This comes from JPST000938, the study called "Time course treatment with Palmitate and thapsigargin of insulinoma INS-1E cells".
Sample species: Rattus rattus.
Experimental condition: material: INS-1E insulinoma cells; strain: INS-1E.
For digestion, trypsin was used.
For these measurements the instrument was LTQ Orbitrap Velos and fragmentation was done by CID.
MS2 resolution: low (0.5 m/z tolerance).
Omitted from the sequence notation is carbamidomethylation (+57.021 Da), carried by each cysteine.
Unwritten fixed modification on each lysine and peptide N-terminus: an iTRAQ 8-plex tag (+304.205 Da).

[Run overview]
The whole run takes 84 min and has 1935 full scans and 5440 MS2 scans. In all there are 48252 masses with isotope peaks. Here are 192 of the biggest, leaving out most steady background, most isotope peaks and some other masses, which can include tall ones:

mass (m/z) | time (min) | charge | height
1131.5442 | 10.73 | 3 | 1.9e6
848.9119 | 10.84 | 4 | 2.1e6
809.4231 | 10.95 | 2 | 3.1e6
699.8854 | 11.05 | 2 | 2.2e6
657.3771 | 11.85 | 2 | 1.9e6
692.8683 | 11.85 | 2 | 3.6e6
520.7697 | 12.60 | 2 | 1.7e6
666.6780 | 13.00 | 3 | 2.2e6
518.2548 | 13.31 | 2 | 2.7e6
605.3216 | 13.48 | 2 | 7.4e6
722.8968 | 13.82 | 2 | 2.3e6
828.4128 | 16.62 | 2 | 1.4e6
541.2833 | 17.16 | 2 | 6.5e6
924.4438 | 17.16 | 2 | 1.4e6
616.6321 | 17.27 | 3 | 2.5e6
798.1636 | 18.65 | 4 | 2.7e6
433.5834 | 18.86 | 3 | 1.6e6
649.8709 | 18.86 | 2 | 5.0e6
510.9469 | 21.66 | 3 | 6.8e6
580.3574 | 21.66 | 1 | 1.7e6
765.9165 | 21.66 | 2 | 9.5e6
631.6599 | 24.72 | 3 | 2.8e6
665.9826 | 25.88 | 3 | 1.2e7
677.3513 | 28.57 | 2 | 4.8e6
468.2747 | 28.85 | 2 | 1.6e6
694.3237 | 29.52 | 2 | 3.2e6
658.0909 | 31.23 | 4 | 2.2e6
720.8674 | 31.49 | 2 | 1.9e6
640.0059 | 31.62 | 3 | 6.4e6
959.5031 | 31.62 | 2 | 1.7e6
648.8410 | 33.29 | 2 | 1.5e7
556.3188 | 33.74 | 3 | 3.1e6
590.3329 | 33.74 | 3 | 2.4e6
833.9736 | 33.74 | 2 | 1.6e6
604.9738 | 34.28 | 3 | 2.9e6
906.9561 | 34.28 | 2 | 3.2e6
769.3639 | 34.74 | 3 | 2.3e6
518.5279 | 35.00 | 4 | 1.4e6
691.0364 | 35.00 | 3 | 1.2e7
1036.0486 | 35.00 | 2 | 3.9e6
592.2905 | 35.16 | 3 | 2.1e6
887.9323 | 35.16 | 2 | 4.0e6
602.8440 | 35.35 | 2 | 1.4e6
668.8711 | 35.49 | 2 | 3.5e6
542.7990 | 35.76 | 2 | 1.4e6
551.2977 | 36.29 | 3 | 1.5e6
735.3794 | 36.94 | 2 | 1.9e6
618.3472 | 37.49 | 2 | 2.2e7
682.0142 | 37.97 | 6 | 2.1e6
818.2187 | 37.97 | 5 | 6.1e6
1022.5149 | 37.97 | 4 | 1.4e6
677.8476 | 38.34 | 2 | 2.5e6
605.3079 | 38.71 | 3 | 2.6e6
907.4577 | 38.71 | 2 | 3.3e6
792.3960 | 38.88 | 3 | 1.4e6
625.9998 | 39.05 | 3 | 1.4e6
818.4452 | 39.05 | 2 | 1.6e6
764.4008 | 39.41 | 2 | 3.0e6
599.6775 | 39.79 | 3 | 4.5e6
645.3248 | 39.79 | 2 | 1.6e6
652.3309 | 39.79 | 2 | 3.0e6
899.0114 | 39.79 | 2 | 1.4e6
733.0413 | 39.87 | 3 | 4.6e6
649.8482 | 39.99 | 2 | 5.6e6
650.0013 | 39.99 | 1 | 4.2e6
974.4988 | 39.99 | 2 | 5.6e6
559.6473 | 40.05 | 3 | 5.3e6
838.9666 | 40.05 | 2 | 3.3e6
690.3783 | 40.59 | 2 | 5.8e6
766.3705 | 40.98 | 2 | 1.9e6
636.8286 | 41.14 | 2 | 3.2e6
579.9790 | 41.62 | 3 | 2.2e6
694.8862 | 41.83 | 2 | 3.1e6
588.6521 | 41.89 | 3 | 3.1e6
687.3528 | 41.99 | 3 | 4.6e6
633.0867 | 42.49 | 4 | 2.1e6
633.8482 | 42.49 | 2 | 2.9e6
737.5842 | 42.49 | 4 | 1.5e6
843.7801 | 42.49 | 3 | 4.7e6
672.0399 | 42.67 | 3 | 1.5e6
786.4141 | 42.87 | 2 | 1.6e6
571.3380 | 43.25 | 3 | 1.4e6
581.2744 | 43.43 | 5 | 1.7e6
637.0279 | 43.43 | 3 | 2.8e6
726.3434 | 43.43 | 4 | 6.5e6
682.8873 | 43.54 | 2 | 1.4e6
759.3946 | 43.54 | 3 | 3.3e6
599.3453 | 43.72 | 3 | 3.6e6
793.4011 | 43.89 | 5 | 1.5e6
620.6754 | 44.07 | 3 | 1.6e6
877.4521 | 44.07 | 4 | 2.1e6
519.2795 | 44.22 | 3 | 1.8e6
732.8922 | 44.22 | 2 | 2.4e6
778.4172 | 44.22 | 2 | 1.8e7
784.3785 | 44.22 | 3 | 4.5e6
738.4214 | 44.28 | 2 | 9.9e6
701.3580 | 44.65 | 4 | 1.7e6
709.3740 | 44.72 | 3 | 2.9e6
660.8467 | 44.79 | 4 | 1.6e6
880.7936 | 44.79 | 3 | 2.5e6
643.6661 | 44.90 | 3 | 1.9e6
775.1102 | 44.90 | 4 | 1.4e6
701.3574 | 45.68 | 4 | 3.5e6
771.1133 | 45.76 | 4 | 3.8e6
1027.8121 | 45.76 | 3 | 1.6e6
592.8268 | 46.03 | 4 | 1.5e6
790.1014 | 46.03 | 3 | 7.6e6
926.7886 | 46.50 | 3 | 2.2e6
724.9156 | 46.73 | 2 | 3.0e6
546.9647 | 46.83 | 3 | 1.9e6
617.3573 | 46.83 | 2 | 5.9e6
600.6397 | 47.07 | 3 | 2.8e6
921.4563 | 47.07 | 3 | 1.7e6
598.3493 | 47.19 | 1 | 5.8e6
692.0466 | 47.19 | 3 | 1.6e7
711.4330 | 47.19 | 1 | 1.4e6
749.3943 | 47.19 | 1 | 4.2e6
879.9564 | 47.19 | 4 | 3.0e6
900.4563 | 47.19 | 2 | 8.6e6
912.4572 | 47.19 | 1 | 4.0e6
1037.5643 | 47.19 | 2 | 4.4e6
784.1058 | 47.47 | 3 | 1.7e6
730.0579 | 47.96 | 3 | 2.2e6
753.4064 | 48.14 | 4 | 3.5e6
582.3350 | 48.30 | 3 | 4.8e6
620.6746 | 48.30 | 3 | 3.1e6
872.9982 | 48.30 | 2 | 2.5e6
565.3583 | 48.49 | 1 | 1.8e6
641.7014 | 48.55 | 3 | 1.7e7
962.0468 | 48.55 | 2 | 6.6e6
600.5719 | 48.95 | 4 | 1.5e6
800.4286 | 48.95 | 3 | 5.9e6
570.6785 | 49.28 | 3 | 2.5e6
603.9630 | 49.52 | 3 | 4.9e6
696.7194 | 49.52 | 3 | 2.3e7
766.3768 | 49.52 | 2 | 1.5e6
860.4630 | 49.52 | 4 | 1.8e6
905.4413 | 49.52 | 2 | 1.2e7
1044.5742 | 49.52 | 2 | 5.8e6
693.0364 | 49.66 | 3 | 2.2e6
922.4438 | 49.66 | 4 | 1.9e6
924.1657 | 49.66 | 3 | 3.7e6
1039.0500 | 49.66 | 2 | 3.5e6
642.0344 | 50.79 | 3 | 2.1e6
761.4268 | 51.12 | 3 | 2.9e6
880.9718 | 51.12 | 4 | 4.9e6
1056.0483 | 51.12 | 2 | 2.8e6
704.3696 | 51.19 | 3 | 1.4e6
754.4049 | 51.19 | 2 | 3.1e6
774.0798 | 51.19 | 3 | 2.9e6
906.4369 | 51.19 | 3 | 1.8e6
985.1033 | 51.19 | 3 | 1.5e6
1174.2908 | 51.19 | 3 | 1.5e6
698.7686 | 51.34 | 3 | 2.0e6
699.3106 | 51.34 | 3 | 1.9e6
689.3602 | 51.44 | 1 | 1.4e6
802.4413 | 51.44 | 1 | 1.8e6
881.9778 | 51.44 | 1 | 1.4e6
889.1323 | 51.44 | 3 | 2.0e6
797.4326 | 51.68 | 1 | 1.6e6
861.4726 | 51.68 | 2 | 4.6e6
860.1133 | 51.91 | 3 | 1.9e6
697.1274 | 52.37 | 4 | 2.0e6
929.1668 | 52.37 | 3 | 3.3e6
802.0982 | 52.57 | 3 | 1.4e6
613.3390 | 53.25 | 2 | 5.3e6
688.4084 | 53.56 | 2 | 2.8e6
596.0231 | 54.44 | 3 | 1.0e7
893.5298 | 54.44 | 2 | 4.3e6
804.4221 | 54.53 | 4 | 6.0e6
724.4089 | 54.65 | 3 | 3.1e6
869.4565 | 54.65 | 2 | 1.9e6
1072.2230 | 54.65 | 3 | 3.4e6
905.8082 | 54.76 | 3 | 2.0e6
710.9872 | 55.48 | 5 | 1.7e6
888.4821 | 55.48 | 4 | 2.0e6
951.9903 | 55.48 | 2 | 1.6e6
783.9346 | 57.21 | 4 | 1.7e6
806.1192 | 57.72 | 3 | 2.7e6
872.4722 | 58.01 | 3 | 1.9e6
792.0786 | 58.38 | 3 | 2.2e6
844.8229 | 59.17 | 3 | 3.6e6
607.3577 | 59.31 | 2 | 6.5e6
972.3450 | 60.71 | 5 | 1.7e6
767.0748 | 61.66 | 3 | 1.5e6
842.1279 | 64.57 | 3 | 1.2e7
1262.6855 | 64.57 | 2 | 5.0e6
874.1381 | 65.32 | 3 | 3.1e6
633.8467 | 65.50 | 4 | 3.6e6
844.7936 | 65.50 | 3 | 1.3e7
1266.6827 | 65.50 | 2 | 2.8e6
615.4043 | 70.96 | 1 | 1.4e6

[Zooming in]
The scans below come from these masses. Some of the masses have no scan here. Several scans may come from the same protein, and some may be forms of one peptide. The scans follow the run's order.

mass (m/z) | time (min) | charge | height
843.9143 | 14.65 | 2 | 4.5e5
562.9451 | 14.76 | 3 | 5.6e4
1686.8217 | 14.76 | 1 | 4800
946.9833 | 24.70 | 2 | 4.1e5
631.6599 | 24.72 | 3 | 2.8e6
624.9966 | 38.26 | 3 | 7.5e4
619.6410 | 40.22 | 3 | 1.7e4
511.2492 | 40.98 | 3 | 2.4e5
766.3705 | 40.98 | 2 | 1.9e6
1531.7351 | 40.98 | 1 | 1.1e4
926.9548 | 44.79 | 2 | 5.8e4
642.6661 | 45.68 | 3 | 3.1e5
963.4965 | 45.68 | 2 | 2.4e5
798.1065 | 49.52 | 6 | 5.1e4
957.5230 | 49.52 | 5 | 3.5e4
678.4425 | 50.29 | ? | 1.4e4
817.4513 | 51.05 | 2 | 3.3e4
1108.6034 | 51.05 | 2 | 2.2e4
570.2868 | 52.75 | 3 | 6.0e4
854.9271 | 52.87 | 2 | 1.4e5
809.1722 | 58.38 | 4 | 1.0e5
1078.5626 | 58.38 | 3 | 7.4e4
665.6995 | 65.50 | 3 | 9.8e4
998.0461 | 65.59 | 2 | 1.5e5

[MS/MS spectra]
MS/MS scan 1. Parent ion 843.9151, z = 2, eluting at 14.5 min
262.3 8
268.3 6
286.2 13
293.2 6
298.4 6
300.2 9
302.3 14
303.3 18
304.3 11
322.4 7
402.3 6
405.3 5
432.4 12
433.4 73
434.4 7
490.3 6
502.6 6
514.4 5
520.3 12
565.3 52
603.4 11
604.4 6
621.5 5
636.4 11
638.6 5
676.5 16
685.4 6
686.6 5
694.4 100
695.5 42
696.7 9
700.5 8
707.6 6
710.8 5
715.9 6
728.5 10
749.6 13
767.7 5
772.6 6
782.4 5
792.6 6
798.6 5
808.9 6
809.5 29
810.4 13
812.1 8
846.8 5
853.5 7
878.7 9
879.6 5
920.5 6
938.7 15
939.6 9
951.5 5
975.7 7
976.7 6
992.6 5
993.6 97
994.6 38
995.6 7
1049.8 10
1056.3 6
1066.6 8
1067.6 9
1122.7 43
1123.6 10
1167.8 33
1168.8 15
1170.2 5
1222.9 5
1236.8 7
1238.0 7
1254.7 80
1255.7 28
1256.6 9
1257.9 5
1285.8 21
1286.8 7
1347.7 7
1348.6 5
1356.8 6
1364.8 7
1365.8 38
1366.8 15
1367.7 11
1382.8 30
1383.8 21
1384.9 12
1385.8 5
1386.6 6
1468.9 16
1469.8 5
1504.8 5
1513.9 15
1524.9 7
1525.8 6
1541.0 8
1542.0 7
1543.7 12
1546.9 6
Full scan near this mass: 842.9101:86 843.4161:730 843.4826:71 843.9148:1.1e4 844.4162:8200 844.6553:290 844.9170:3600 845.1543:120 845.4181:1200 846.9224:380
Suggested sequence: QSTQEDEYVQR (confidence 99%)
Fragment ions: 286.2 is y2-NH3, 303.3 is y2, 402.3 is y3, 433.4 is b1, 434.4 is b1 isotope, 520.3 is b2, 565.3 is y4, 603.4 is b3-H2O, 621.5 is b3, 676.5 is y5-H2O, 694.4 is y5, 695.5 is y5 isotope, 749.6 is b4, 792.6 is y6-NH3, 809.5 is y6, 810.4 is y6 isotope, 878.7 is b5, 879.6 is b5 isotope, 920.5 is y7-H2O, 938.7 is y7, 939.6 is y7 isotope, 975.7 is b6-H2O, 993.6 is b6, 994.6 is b6 isotope, 1066.6 is y8, 1122.7 is b7, 1123.6 is b7 isotope, 1167.8 is y9, 1168.8 is y9 isotope, 1254.7 is y10, 1255.7 is y10 isotope, 1285.8 is b8, 1286.8 is b8 isotope, 1356.8 is a9

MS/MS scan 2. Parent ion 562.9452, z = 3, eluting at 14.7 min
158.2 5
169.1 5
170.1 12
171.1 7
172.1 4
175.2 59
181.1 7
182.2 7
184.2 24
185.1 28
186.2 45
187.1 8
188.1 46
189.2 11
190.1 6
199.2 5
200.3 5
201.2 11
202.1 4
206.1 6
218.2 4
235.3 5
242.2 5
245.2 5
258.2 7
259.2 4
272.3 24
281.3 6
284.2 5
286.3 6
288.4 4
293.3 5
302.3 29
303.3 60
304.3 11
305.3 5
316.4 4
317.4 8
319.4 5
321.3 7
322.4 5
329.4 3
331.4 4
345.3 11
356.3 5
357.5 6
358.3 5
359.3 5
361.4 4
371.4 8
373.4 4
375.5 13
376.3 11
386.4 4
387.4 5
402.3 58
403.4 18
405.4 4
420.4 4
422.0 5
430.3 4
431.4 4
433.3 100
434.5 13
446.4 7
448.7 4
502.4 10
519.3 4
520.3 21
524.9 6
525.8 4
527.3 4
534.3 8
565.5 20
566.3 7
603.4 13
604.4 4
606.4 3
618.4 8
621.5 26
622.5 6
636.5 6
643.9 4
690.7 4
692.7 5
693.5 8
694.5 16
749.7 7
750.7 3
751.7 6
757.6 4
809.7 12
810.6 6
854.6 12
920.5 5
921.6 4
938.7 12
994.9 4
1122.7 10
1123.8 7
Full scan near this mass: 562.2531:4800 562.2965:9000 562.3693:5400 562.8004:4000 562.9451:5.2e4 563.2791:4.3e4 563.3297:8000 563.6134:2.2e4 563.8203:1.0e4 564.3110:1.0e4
Same neutral mass as scan 1, in a different charge state and at about the same time. The peaks in common include that scan's b3, b7, y2, y3, y4, y5, y6 and y7.
Suggested sequence: QSTQEDEYVQR (confidence 99%)
Fragment ions: 175.2 is y1, 303.3 is y2, 375.5 is b4^2, 402.3 is y3, 403.4 is y3 isotope, 433.3 is b1, 434.5 is b1 isotope, 502.4 is b2-H2O, 520.3 is b2, 565.5 is y4, 603.4 is b3-H2O, 621.5 is b3, 622.5 is b3 isotope, 694.5 is y5, 809.7 is y6, 810.6 is y6 isotope, 938.7 is y7, 1122.7 is b7, 1123.8 is b7 isotope

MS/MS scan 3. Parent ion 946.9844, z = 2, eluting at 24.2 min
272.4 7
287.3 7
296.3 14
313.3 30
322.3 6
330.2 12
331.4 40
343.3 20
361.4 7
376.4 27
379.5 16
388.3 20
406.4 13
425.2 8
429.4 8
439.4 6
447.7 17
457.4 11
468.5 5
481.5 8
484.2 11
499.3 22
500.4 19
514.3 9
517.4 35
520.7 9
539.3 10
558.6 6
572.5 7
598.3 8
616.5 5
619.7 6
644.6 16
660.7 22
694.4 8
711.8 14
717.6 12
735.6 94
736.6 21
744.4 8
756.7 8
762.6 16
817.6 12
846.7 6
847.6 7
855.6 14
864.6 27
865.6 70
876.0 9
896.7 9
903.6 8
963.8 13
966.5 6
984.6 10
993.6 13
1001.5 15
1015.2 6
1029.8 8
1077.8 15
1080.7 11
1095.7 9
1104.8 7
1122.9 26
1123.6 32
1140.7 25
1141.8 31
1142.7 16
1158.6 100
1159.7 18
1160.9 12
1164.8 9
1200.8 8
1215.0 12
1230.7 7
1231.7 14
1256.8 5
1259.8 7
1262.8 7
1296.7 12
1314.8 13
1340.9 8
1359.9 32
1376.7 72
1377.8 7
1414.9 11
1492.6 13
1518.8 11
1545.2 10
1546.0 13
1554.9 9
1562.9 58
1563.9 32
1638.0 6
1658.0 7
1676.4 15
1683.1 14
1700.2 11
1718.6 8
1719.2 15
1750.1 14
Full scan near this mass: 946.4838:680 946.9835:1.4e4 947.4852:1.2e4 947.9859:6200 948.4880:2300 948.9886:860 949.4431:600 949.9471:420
Suggested sequence: TLTDEVNSPDADRR (confidence 99%)
Fragment ions: 313.3 is y2-H2O, 331.4 is y2, 406.4 is b1, 429.4 is y3-NH3, 517.4 is y4, 717.6 is b4-H2O, 735.6 is b4, 736.6 is b4 isotope, 744.4 is y13^2, 846.7 is b5-H2O, 847.6 is b5-NH3, 864.6 is b5, 1158.6 is y10, 1159.7 is y10 isotope, 1164.8 is b8, 1256.8 is y11-NH3, 1376.7 is b10, 1377.8 is b10 isotope, 1562.9 is b12, 1563.9 is b12 isotope

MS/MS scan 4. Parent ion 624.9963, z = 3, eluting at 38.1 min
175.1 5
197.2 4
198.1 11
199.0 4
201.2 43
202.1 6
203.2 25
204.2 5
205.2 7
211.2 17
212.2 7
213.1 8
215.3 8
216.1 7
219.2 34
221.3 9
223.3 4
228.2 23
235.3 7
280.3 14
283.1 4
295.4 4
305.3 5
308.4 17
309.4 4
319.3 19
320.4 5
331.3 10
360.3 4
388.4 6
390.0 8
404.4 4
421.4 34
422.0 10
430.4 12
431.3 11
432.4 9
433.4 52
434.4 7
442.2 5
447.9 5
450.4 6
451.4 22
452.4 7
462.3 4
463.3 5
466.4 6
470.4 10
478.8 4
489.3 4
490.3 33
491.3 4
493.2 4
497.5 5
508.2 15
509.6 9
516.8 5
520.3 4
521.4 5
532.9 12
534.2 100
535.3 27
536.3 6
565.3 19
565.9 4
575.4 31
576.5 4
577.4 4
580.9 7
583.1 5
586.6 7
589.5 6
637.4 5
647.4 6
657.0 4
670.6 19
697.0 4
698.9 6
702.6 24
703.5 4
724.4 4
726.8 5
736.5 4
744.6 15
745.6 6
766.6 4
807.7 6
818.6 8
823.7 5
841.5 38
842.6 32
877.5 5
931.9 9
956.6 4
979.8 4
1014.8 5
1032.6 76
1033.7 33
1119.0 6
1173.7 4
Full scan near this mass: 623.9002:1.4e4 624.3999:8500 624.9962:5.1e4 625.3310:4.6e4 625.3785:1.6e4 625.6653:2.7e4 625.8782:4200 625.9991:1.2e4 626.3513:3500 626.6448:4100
Suggested sequence: QGIVQSDPPIPM[Oxidation]DR (confidence 99%)
Fragment ions: 175.1 is y1, 219.2 is y3^2, 421.4 is y7^2, 433.4 is b1, 434.4 is b1 isotope, 462.3 is a2, 478.8 is y8^2, 490.3 is b2, 491.3 is b2 isotope, 516.8 is b7^2, 534.2 is y4, 535.3 is y4 isotope, 565.3 is b8^2, 575.4 is a3, 647.4 is y5, 670.6 is b10^2, 702.6 is b4, 703.5 is b4 isotope, 744.6 is y6, 745.6 is y6 isotope, 841.5 is y7, 956.6 is y8, 1032.6 is b7, 1033.7 is b7 isotope

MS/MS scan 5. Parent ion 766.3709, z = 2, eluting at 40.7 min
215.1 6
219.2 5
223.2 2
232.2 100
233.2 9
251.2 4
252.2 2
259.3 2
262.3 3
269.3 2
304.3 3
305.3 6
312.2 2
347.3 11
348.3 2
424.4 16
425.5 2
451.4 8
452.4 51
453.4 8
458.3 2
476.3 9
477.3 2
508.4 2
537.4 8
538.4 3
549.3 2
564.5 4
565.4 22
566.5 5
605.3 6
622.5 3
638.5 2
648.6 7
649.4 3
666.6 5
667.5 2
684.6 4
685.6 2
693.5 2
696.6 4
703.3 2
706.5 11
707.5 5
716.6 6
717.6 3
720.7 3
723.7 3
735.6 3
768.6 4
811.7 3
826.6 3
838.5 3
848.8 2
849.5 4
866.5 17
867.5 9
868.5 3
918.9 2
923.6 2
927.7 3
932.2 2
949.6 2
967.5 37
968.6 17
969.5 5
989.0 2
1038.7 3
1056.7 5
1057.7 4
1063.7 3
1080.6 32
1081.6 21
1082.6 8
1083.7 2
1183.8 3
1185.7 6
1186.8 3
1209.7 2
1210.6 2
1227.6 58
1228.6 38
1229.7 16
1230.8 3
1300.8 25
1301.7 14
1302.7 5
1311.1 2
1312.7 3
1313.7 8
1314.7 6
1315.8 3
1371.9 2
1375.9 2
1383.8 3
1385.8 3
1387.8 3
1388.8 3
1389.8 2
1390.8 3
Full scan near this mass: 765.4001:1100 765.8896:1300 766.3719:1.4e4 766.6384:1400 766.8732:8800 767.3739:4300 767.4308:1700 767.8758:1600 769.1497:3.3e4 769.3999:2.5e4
Suggested sequence: FLTCTEEDGR (confidence 99%)
Fragment ions: 232.2 is y2, 347.3 is y3, 424.4 is a1, 452.4 is b1, 453.4 is b1 isotope, 458.3 is y4-H2O, 476.3 is y4, 477.3 is y4 isotope, 537.4 is a2, 565.4 is b2, 566.5 is b2 isotope, 605.3 is y5, 638.5 is a3, 648.6 is b3-H2O, 649.4 is b3-H2O isotope, 666.6 is b3, 667.5 is b3 isotope, 706.5 is y6, 707.5 is y6 isotope, 826.6 is b4, 849.5 is y7-NH3, 866.5 is y7, 867.5 is y7 isotope, 927.7 is b5, 949.6 is y8-H2O, 967.5 is y8, 968.6 is y8 isotope, 1038.7 is b6-H2O, 1056.7 is b6, 1057.7 is b6 isotope, 1080.6 is y9, 1081.6 is y9 isotope, 1185.7 is b7, 1186.8 is b7 isotope, 1300.8 is b8, 1301.7 is b8 isotope

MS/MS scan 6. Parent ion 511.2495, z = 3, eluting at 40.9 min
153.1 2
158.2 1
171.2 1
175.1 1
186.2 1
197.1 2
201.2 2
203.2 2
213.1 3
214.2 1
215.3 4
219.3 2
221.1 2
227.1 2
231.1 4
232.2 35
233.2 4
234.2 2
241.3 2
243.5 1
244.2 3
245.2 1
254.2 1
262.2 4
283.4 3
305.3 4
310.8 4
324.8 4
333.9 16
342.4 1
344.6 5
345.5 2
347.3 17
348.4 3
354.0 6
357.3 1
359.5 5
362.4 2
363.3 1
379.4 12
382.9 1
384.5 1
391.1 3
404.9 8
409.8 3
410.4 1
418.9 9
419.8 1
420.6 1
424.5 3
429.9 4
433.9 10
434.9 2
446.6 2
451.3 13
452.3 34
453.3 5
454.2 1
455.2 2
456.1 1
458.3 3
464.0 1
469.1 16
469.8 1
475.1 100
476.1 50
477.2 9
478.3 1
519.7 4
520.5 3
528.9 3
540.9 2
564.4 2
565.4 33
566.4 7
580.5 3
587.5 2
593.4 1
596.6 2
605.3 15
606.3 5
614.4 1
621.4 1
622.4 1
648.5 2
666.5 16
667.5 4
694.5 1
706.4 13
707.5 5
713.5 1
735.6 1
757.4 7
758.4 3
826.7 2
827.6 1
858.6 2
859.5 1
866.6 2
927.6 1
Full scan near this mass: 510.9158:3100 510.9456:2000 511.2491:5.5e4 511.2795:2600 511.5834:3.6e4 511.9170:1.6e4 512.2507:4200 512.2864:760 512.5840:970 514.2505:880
Same neutral mass as scan 5, in a different charge state and at about the same time. Recurring here: scan 5's b1, b2, b3, y2, y3, y5 and y6.
Suggested sequence: FLTCTEEDGR (confidence 99%)
Fragment ions: 232.2 is y2, 333.9 is b3^2, 347.3 is y3, 433.9 is y7^2, 452.3 is b1, 453.3 is b1 isotope, 458.3 is y4-H2O, 528.9 is b6^2, 540.9 is y9^2, 565.4 is b2, 566.4 is b2 isotope, 605.3 is y5, 606.3 is y5 isotope, 648.5 is b3-H2O, 666.5 is b3, 667.5 is b3 isotope, 706.4 is y6, 707.5 is y6 isotope

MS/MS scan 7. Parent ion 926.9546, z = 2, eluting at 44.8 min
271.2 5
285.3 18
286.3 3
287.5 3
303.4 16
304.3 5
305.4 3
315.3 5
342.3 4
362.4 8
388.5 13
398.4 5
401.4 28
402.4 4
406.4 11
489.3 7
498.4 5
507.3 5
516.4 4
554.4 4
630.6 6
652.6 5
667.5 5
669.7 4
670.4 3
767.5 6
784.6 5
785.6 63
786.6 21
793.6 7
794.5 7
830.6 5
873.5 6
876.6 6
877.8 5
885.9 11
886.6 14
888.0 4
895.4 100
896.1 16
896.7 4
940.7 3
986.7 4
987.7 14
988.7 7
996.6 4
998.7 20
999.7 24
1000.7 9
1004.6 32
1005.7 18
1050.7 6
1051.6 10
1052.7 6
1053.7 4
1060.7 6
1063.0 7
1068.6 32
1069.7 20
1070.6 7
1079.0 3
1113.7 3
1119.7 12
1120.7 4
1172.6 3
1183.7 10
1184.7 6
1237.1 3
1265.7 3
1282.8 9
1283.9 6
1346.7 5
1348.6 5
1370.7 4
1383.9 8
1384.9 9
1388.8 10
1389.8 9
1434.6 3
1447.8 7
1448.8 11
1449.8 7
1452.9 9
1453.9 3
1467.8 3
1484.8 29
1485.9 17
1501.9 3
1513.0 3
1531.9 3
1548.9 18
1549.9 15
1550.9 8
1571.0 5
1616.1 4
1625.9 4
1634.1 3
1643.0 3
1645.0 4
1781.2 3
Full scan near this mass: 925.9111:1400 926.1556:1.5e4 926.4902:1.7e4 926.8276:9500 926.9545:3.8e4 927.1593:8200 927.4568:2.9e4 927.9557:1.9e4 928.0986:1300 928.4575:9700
Suggested sequence: TTYDQM[Oxidation]YNDLLR (confidence 99%)
Fragment ions: 271.2 is y2-NH3, 388.5 is y6-H2O^2, 401.4 is y3, 402.4 is y3 isotope, 406.4 is b1, 489.3 is b2-H2O, 498.4 is y4-H2O, 507.3 is b2, 516.4 is y4, 630.6 is y5, 652.6 is b3-H2O, 670.4 is b3, 767.5 is b4-H2O, 785.6 is b4, 786.6 is b4 isotope, 793.6 is y6, 940.7 is y7, 1051.6 is y8-NH3, 1052.7 is y8-NH3 isotope, 1060.7 is b6, 1068.6 is y8, 1069.7 is y8 isotope, 1183.7 is y9, 1184.7 is y9 isotope, 1346.7 is y10, 1434.6 is b9-H2O, 1447.8 is y11, 1548.9 is b10-NH3, 1549.9 is b10-NH3 isotope

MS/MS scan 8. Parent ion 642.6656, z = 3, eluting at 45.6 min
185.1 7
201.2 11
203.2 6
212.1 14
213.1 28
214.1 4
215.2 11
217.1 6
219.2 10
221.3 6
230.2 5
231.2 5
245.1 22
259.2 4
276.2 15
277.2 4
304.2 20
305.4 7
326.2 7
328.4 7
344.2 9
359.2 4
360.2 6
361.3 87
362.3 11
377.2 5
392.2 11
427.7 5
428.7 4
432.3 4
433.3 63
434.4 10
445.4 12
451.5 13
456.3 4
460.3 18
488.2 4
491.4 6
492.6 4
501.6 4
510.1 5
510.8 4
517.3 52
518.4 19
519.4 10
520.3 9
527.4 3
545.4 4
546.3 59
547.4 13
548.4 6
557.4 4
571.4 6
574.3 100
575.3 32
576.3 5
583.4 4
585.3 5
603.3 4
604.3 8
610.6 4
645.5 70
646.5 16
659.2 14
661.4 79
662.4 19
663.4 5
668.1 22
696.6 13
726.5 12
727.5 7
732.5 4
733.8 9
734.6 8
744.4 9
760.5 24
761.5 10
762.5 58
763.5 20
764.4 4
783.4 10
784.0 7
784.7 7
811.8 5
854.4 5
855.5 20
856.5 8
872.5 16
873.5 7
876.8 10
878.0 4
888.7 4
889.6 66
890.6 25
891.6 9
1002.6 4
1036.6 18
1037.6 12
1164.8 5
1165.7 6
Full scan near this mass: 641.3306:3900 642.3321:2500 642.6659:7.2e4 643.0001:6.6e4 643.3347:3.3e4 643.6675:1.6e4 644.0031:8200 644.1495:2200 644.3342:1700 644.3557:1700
Suggested sequence: QLVDEFQTSGGVGER (confidence 99%)
Fragment ions: 259.2 is y5^2, 304.2 is y2, 344.2 is y3-NH3, 361.3 is y3, 362.3 is y3 isotope, 433.3 is b1, 434.4 is b1 isotope, 460.3 is y4, 517.3 is y5, 518.4 is y5 isotope, 546.3 is b2, 547.4 is b2 isotope, 574.3 is y6, 575.3 is y6 isotope, 645.5 is b3, 646.5 is b3 isotope, 661.4 is y7, 662.4 is y7 isotope, 668.1 is b9-H2O^2, 696.6 is b10-H2O^2, 744.4 is y8-H2O, 760.5 is b4, 761.5 is b4 isotope, 762.5 is y8, 763.5 is y8 isotope, 783.4 is b12^2, 872.5 is y9-H2O or b5-NH3, 876.8 is b14^2, 889.6 is b5, 890.6 is b5 isotope, 1036.6 is b6, 1164.8 is b7

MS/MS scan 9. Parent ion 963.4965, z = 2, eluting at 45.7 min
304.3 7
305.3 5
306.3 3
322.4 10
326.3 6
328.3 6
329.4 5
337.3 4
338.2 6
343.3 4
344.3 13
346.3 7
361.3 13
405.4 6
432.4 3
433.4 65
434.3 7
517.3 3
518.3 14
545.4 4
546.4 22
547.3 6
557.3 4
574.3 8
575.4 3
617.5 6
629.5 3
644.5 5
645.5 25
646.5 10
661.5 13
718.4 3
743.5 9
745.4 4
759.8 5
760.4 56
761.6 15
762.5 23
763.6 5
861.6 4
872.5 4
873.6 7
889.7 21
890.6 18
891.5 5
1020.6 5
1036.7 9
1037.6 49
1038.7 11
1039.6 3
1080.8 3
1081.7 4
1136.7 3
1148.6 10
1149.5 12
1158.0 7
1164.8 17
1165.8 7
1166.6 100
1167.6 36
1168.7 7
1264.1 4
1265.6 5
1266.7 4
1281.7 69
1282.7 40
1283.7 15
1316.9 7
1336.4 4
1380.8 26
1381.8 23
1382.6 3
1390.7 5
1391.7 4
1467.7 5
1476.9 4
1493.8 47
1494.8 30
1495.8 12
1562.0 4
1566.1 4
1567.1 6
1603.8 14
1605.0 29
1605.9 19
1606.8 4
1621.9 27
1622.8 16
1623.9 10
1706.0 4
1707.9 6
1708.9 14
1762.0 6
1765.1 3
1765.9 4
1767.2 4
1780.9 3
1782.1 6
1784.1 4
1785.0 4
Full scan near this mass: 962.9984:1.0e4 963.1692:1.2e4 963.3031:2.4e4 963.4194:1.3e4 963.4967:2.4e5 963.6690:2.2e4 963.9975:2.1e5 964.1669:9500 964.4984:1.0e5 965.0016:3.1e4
The same neutral mass as scan 8, at another charge and at about the same time. The peaks in common include that scan's b6, b7, y2, y3, y5, y6, y7 and y8.
Suggested sequence: QLVDEFQTSGGVGER (confidence 99%)
Fragment ions: 304.3 is y2, 322.4 is y7-H2O^2, 343.3 is y3-H2O, 344.3 is y3-NH3, 361.3 is y3, 405.4 is a1, 433.4 is b1, 434.3 is b1 isotope, 517.3 is y5, 546.4 is b2, 547.3 is b2 isotope, 557.3 is y6-NH3, 574.3 is y6, 575.4 is y6 isotope, 617.5 is a3, 645.5 is b3, 646.5 is b3 isotope, 661.5 is y7, 743.5 is b4-NH3, 745.4 is y8-NH3, 760.4 is b4, 761.6 is b4 isotope, 762.5 is y8, 763.6 is y8 isotope, 861.6 is a5, 873.6 is y9-NH3, 889.7 is b5, 1020.6 is y10-NH3, 1036.7 is b6, 1037.6 is y10, 1038.7 is y10 isotope, 1136.7 is a7, 1148.6 is y11-H2O, 1149.5 is y11-NH3, 1164.8 is b7, 1165.8 is b7 isotope, 1166.6 is y11, 1167.6 is y11 isotope, 1281.7 is y12, 1282.7 is y12 isotope, 1380.8 is y13, 1381.8 is y13 isotope, 1476.9 is y14-NH3, 1493.8 is y14, 1494.8 is y14 isotope, 1605.0 is b13-H2O

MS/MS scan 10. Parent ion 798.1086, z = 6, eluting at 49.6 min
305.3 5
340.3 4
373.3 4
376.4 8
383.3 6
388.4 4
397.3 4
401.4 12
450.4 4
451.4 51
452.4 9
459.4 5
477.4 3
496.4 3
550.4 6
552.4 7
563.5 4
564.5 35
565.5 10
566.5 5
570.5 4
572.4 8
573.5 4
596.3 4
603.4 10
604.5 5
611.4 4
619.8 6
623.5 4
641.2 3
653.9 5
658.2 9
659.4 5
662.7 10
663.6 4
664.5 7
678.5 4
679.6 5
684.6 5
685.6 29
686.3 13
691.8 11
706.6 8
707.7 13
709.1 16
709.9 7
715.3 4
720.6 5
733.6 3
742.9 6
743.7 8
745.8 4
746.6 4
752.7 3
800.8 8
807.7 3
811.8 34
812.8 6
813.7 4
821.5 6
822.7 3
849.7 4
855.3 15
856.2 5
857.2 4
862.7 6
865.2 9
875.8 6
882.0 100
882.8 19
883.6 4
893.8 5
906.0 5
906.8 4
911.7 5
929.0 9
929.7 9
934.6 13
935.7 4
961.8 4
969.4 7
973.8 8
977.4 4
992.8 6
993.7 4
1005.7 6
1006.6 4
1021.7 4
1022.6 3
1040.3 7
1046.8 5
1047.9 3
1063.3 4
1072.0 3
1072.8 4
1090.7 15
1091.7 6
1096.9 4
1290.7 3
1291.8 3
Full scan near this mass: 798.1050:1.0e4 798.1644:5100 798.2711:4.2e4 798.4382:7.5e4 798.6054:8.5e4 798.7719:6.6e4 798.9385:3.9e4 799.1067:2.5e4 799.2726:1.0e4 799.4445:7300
Suggested sequence: TAEEM[Oxidation]KVAENGAQSAPLPLEGVDISPKQDEGVLK (confidence 99%)
Fragment ions: 451.4 is y1, 452.4 is y1 isotope, 477.4 is b2, 564.5 is y2, 565.5 is y2 isotope, 658.2 is b6^2, 707.7 is b7^2, 720.6 is y4, 811.8 is y17^3 or y9^2, 849.7 is y5, 855.3 is y10^2, 882.0 is y19^3, 934.6 is y21^3

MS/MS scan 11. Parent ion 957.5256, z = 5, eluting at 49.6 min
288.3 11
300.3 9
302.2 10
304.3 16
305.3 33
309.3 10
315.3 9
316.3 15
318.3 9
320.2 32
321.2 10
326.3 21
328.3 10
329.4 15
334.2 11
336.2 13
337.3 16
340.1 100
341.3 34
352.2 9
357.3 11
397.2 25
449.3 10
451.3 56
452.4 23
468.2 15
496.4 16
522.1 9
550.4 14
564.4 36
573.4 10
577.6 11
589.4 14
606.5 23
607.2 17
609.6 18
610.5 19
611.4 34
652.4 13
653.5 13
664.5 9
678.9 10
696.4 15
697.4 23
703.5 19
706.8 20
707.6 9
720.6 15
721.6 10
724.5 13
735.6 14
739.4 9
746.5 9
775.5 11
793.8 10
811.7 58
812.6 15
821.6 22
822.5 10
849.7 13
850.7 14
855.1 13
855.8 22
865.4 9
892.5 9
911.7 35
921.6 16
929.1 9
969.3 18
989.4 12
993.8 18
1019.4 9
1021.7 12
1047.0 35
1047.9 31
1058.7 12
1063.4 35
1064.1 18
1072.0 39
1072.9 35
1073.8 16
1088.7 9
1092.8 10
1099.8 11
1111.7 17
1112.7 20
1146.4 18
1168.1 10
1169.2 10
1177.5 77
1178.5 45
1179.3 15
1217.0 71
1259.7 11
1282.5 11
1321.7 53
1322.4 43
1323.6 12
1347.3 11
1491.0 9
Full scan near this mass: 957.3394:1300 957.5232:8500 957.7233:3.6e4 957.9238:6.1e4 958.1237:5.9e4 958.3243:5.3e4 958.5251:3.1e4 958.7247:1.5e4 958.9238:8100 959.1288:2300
Same neutral mass as scan 10, in a different charge state and at about the same time. Recurring here: that scan's y1, y2, y4 and y5.
Suggested sequence: TAEEM[Oxidation]KVAENGAQSAPLPLEGVDISPKQDEGVLK (confidence 99%)
Fragment ions: 449.3 is a2, 451.3 is y1, 452.4 is y1 isotope, 564.4 is y2, 606.5 is b3, 720.6 is y4, 735.6 is b4, 811.7 is y17^3 or y9^2, 849.7 is y5, 911.7 is y11^2, 969.3 is y12^2, 1072.0 is b15^2, 1092.8 is y7, 1217.0 is y17^2, 1321.7 is y19^2

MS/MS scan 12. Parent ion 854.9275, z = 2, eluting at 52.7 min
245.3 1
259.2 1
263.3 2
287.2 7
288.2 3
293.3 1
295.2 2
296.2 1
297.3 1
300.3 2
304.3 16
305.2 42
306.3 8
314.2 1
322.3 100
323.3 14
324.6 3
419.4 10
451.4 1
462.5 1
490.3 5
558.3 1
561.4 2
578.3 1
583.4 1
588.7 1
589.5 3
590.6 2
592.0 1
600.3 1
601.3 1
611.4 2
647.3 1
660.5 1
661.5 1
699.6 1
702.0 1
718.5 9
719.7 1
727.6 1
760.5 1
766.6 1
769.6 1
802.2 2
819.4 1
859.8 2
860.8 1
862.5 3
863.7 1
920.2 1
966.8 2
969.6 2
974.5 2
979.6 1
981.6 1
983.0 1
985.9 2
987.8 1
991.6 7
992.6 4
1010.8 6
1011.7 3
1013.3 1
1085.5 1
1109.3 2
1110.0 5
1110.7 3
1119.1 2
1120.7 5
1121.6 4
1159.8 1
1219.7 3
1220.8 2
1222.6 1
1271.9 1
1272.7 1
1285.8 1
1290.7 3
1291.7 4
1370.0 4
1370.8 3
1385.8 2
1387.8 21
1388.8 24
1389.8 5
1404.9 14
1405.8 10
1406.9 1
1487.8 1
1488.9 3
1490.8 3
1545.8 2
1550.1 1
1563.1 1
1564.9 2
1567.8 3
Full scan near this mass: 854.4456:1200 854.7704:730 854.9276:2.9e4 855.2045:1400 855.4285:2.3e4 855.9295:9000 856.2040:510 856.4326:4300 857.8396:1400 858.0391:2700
Suggested sequence: NAVEEYVYDFR (confidence 99%)
Fragment ions: 304.3 is y2-H2O, 305.2 is y2-NH3, 322.3 is y2, 419.4 is b1, 490.3 is b2, 561.4 is a3, 589.5 is b3, 718.5 is b4, 719.7 is b4 isotope, 862.5 is y6, 863.7 is y6 isotope, 991.6 is y7, 1010.8 is b6, 1011.7 is b6 isotope, 1120.7 is y8, 1121.6 is y8 isotope, 1219.7 is y9, 1220.8 is y9 isotope, 1290.7 is y10, 1387.8 is b9

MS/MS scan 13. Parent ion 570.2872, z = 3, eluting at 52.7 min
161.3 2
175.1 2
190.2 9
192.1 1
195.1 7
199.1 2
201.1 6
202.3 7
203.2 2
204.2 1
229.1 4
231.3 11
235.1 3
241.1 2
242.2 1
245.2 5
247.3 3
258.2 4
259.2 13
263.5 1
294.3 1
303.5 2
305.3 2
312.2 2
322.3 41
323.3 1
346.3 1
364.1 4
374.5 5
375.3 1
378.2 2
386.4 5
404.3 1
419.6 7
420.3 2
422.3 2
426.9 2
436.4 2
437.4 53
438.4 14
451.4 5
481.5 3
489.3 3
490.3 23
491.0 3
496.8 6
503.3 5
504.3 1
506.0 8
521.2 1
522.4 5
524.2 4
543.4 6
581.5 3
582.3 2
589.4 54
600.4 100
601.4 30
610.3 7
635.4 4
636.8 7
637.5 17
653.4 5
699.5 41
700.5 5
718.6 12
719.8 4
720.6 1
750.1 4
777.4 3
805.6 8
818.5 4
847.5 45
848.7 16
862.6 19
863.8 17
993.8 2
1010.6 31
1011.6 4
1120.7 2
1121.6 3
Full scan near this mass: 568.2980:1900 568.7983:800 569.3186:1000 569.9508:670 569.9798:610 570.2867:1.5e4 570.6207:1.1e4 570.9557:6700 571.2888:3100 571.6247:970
The same neutral mass as scan 12, in a different charge state and at about the same time. Recurring here: that scan's b2, b3, b4, b6, y2, y6 and y8.
Suggested sequence: NAVEEYVYDFR (confidence 99%)
Fragment ions: 305.3 is y2-NH3, 322.3 is y2, 420.3 is y3-NH3, 437.4 is y3, 438.4 is y3 isotope, 490.3 is b2, 506.0 is b6^2, 589.4 is b3, 600.4 is y4, 601.4 is y4 isotope, 610.3 is y9^2, 699.5 is y5, 718.6 is b4, 719.8 is b4 isotope, 847.5 is b5, 848.7 is b5 isotope, 862.6 is y6, 1010.6 is b6, 1011.6 is b6 isotope, 1120.7 is y8

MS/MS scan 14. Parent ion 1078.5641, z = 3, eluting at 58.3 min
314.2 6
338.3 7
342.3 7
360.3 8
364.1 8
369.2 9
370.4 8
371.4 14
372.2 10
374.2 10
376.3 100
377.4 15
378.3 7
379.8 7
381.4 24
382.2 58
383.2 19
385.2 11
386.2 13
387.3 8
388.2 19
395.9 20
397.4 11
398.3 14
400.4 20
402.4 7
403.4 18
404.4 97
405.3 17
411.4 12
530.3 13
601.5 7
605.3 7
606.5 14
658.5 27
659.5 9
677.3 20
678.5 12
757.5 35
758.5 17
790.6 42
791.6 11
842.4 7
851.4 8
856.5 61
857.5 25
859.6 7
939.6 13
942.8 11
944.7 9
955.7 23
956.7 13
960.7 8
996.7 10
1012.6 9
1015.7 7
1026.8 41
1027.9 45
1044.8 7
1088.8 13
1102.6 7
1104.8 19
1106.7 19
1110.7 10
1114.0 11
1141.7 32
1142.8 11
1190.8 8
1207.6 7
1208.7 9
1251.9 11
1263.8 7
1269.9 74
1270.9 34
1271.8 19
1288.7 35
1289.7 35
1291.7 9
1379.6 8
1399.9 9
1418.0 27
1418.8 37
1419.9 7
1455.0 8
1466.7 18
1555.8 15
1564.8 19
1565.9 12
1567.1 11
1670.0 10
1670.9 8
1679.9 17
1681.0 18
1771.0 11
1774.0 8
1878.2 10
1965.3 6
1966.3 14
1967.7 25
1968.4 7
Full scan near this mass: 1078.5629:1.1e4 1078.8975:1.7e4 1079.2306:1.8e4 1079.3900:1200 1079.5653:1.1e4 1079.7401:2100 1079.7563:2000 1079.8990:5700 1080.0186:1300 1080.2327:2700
Suggested sequence: VSDAISTQYPVVDHEFDAVVVGAGGAGLR (confidence 99%)
Fragment ions: 376.3 is a1, 398.3 is y4-H2O, 404.4 is b1, 405.3 is b1 isotope, 530.3 is y6, 601.5 is y7, 606.5 is b3, 658.5 is y8, 659.5 is y8 isotope, 757.5 is y9, 758.5 is y9 isotope, 790.6 is b5, 791.6 is b5 isotope, 856.5 is y10, 857.5 is y10 isotope, 859.6 is b6-H2O, 955.7 is y11, 956.7 is y11 isotope, 960.7 is b7-H2O, 1026.8 is y12, 1088.8 is b8-H2O, 1104.8 is b17^2, 1106.7 is b8, 1141.7 is y13, 1142.8 is y13 isotope, 1269.9 is b9, 1270.9 is b9 isotope, 1288.7 is b21^2 or y14, 1399.9 is y15-H2O, 1670.0 is y17, 1670.9 is y17 isotope, 1679.9 is b13, 1681.0 is b13 isotope, 1965.3 is y20

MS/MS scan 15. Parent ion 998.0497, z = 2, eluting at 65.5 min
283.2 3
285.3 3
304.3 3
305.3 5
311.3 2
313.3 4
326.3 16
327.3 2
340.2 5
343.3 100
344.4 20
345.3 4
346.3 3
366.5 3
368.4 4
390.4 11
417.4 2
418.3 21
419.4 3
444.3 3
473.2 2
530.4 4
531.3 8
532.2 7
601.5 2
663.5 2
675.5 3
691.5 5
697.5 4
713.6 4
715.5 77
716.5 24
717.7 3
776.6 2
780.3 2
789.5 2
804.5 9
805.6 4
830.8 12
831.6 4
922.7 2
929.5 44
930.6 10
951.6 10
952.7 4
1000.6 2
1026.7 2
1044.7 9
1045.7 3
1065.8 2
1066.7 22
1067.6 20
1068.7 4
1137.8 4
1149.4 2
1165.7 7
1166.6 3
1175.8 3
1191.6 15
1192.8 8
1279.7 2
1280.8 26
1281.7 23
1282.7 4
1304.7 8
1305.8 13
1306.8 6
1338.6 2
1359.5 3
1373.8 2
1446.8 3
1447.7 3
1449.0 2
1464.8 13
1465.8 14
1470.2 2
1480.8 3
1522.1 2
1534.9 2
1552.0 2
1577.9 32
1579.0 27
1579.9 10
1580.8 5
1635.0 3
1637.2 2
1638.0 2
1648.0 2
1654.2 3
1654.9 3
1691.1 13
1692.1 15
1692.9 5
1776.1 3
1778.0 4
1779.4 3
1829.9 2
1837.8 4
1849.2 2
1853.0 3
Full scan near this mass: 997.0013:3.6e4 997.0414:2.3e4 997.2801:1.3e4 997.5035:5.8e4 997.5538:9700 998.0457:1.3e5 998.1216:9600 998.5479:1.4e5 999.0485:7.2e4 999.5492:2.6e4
Suggested sequence: ILCLFDVDGTLTPAR (confidence 99%)
Fragment ions: 326.3 is y3-NH3, 343.3 is y3, 390.4 is a1, 418.3 is b1, 419.4 is b1 isotope, 444.3 is y4, 531.3 is b2, 663.5 is a3, 691.5 is b3, 697.5 is y7-H2O, 715.5 is y7, 716.5 is y7 isotope, 776.6 is a4, 789.5 is y14^2, 804.5 is b4, 805.6 is b4 isotope, 929.5 is y9, 930.6 is y9 isotope, 951.6 is b5, 952.7 is b5 isotope, 1044.7 is y10, 1045.7 is y10 isotope, 1066.7 is b6, 1137.8 is a7, 1165.7 is b7, 1166.6 is b7 isotope, 1191.6 is y11, 1192.8 is y11 isotope, 1280.8 is b8, 1281.7 is b8 isotope, 1304.7 is y12, 1446.8 is y13-H2O, 1464.8 is y13, 1465.8 is y13 isotope, 1552.0 is b11, 1577.9 is y14, 1579.0 is y14 isotope, 1635.0 is b12-H2O

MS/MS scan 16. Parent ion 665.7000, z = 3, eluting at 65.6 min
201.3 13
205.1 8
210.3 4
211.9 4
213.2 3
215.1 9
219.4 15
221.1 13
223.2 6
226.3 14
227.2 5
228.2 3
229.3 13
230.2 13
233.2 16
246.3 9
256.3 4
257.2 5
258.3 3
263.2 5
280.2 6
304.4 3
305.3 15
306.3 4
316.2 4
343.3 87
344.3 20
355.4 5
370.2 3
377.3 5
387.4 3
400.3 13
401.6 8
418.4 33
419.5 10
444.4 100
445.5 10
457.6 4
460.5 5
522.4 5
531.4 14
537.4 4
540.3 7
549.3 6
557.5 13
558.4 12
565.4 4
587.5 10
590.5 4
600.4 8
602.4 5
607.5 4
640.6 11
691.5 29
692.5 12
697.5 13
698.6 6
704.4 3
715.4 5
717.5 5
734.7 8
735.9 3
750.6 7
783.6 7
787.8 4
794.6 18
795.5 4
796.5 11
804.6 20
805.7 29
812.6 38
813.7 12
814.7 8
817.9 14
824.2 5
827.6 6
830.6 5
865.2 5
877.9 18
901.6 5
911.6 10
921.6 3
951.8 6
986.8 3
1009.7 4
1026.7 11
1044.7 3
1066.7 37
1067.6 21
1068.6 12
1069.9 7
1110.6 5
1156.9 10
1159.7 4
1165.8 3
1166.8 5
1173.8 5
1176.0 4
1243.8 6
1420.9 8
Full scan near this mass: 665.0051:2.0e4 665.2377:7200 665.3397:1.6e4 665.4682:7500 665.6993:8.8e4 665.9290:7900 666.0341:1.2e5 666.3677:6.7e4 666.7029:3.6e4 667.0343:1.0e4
The same neutral mass as scan 15, in a different charge state and at about the same time. Shared peaks include scan 15's b2, b3, b4, b6, b7, y3, y4 and y10.
Suggested sequence: ILCLFDVDGTLTPAR (confidence 99%)
Fragment ions: 229.3 is y2-NH3, 246.3 is y2, 343.3 is y3, 418.4 is b1, 419.5 is b1 isotope, 444.4 is y4, 445.5 is y4 isotope, 531.4 is b2, 557.5 is y5, 587.5 is y11-H2O^2, 691.5 is b3, 692.5 is b3 isotope, 697.5 is y7-H2O, 698.6 is y7-H2O isotope, 804.6 is b4, 830.6 is y8, 1026.7 is y10-H2O, 1044.7 is y10, 1066.7 is b6, 1067.6 is b6 isotope, 1165.8 is b7, 1420.9 is b10-H2O

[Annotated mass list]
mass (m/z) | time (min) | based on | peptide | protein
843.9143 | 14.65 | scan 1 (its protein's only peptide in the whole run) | QSTQEDEYVQR | Ralgapa2 (rests on one peptide)
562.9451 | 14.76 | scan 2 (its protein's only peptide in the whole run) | QSTQEDEYVQR | Ralgapa2 (rests on one peptide)
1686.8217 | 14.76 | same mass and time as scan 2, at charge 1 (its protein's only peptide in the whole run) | QSTQEDEYVQR | Ralgapa2 (rests on one peptide)
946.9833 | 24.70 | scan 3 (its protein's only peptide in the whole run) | TLTDEVNSPDADRR | Smarcc2 (rests on one peptide)
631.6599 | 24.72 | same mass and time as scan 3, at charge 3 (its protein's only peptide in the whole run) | TLTDEVNSPDADRR | Smarcc2 (rests on one peptide)
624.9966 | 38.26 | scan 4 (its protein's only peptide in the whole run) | QGIVQSDPPIPM[Oxidation]DR | Gga3 (rests on one peptide)
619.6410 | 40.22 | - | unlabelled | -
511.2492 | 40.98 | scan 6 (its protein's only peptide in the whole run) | FLTCTEEDGR | Phyhipl (rests on one peptide)
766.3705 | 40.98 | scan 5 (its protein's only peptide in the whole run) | FLTCTEEDGR | Phyhipl (rests on one peptide)
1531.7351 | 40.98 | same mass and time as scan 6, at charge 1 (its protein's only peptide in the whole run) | FLTCTEEDGR | Phyhipl (rests on one peptide)
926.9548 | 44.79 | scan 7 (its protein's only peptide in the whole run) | TTYDQM[Oxidation]YNDLLR | Ssu72 (rests on one peptide)
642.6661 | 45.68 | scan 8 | QLVDEFQTSGGVGER | Crat
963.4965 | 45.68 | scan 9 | QLVDEFQTSGGVGER | Crat
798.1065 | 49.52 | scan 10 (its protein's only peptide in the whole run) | TAEEM[Oxidation]KVAENGAQSAPLPLEGVDISPKQDEGVLK | Fkbp4 (rests on one peptide)
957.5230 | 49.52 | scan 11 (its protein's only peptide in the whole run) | TAEEM[Oxidation]KVAENGAQSAPLPLEGVDISPKQDEGVLK | Fkbp4 (rests on one peptide)
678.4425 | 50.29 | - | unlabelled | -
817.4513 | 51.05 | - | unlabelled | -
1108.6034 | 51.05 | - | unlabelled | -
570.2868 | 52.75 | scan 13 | NAVEEYVYDFR | Hspa4l
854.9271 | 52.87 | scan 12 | NAVEEYVYDFR | Hspa4l
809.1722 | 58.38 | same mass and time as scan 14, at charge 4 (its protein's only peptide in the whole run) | VSDAISTQYPVVDHEFDAVVVGAGGAGLR | Sdha (rests on one peptide)
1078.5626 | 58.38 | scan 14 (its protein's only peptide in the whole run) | VSDAISTQYPVVDHEFDAVVVGAGGAGLR | Sdha (rests on one peptide)
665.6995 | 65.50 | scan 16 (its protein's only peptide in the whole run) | ILCLFDVDGTLTPAR | Pmm1 (rests on one peptide)
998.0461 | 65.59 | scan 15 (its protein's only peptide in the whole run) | ILCLFDVDGTLTPAR | Pmm1 (rests on one peptide)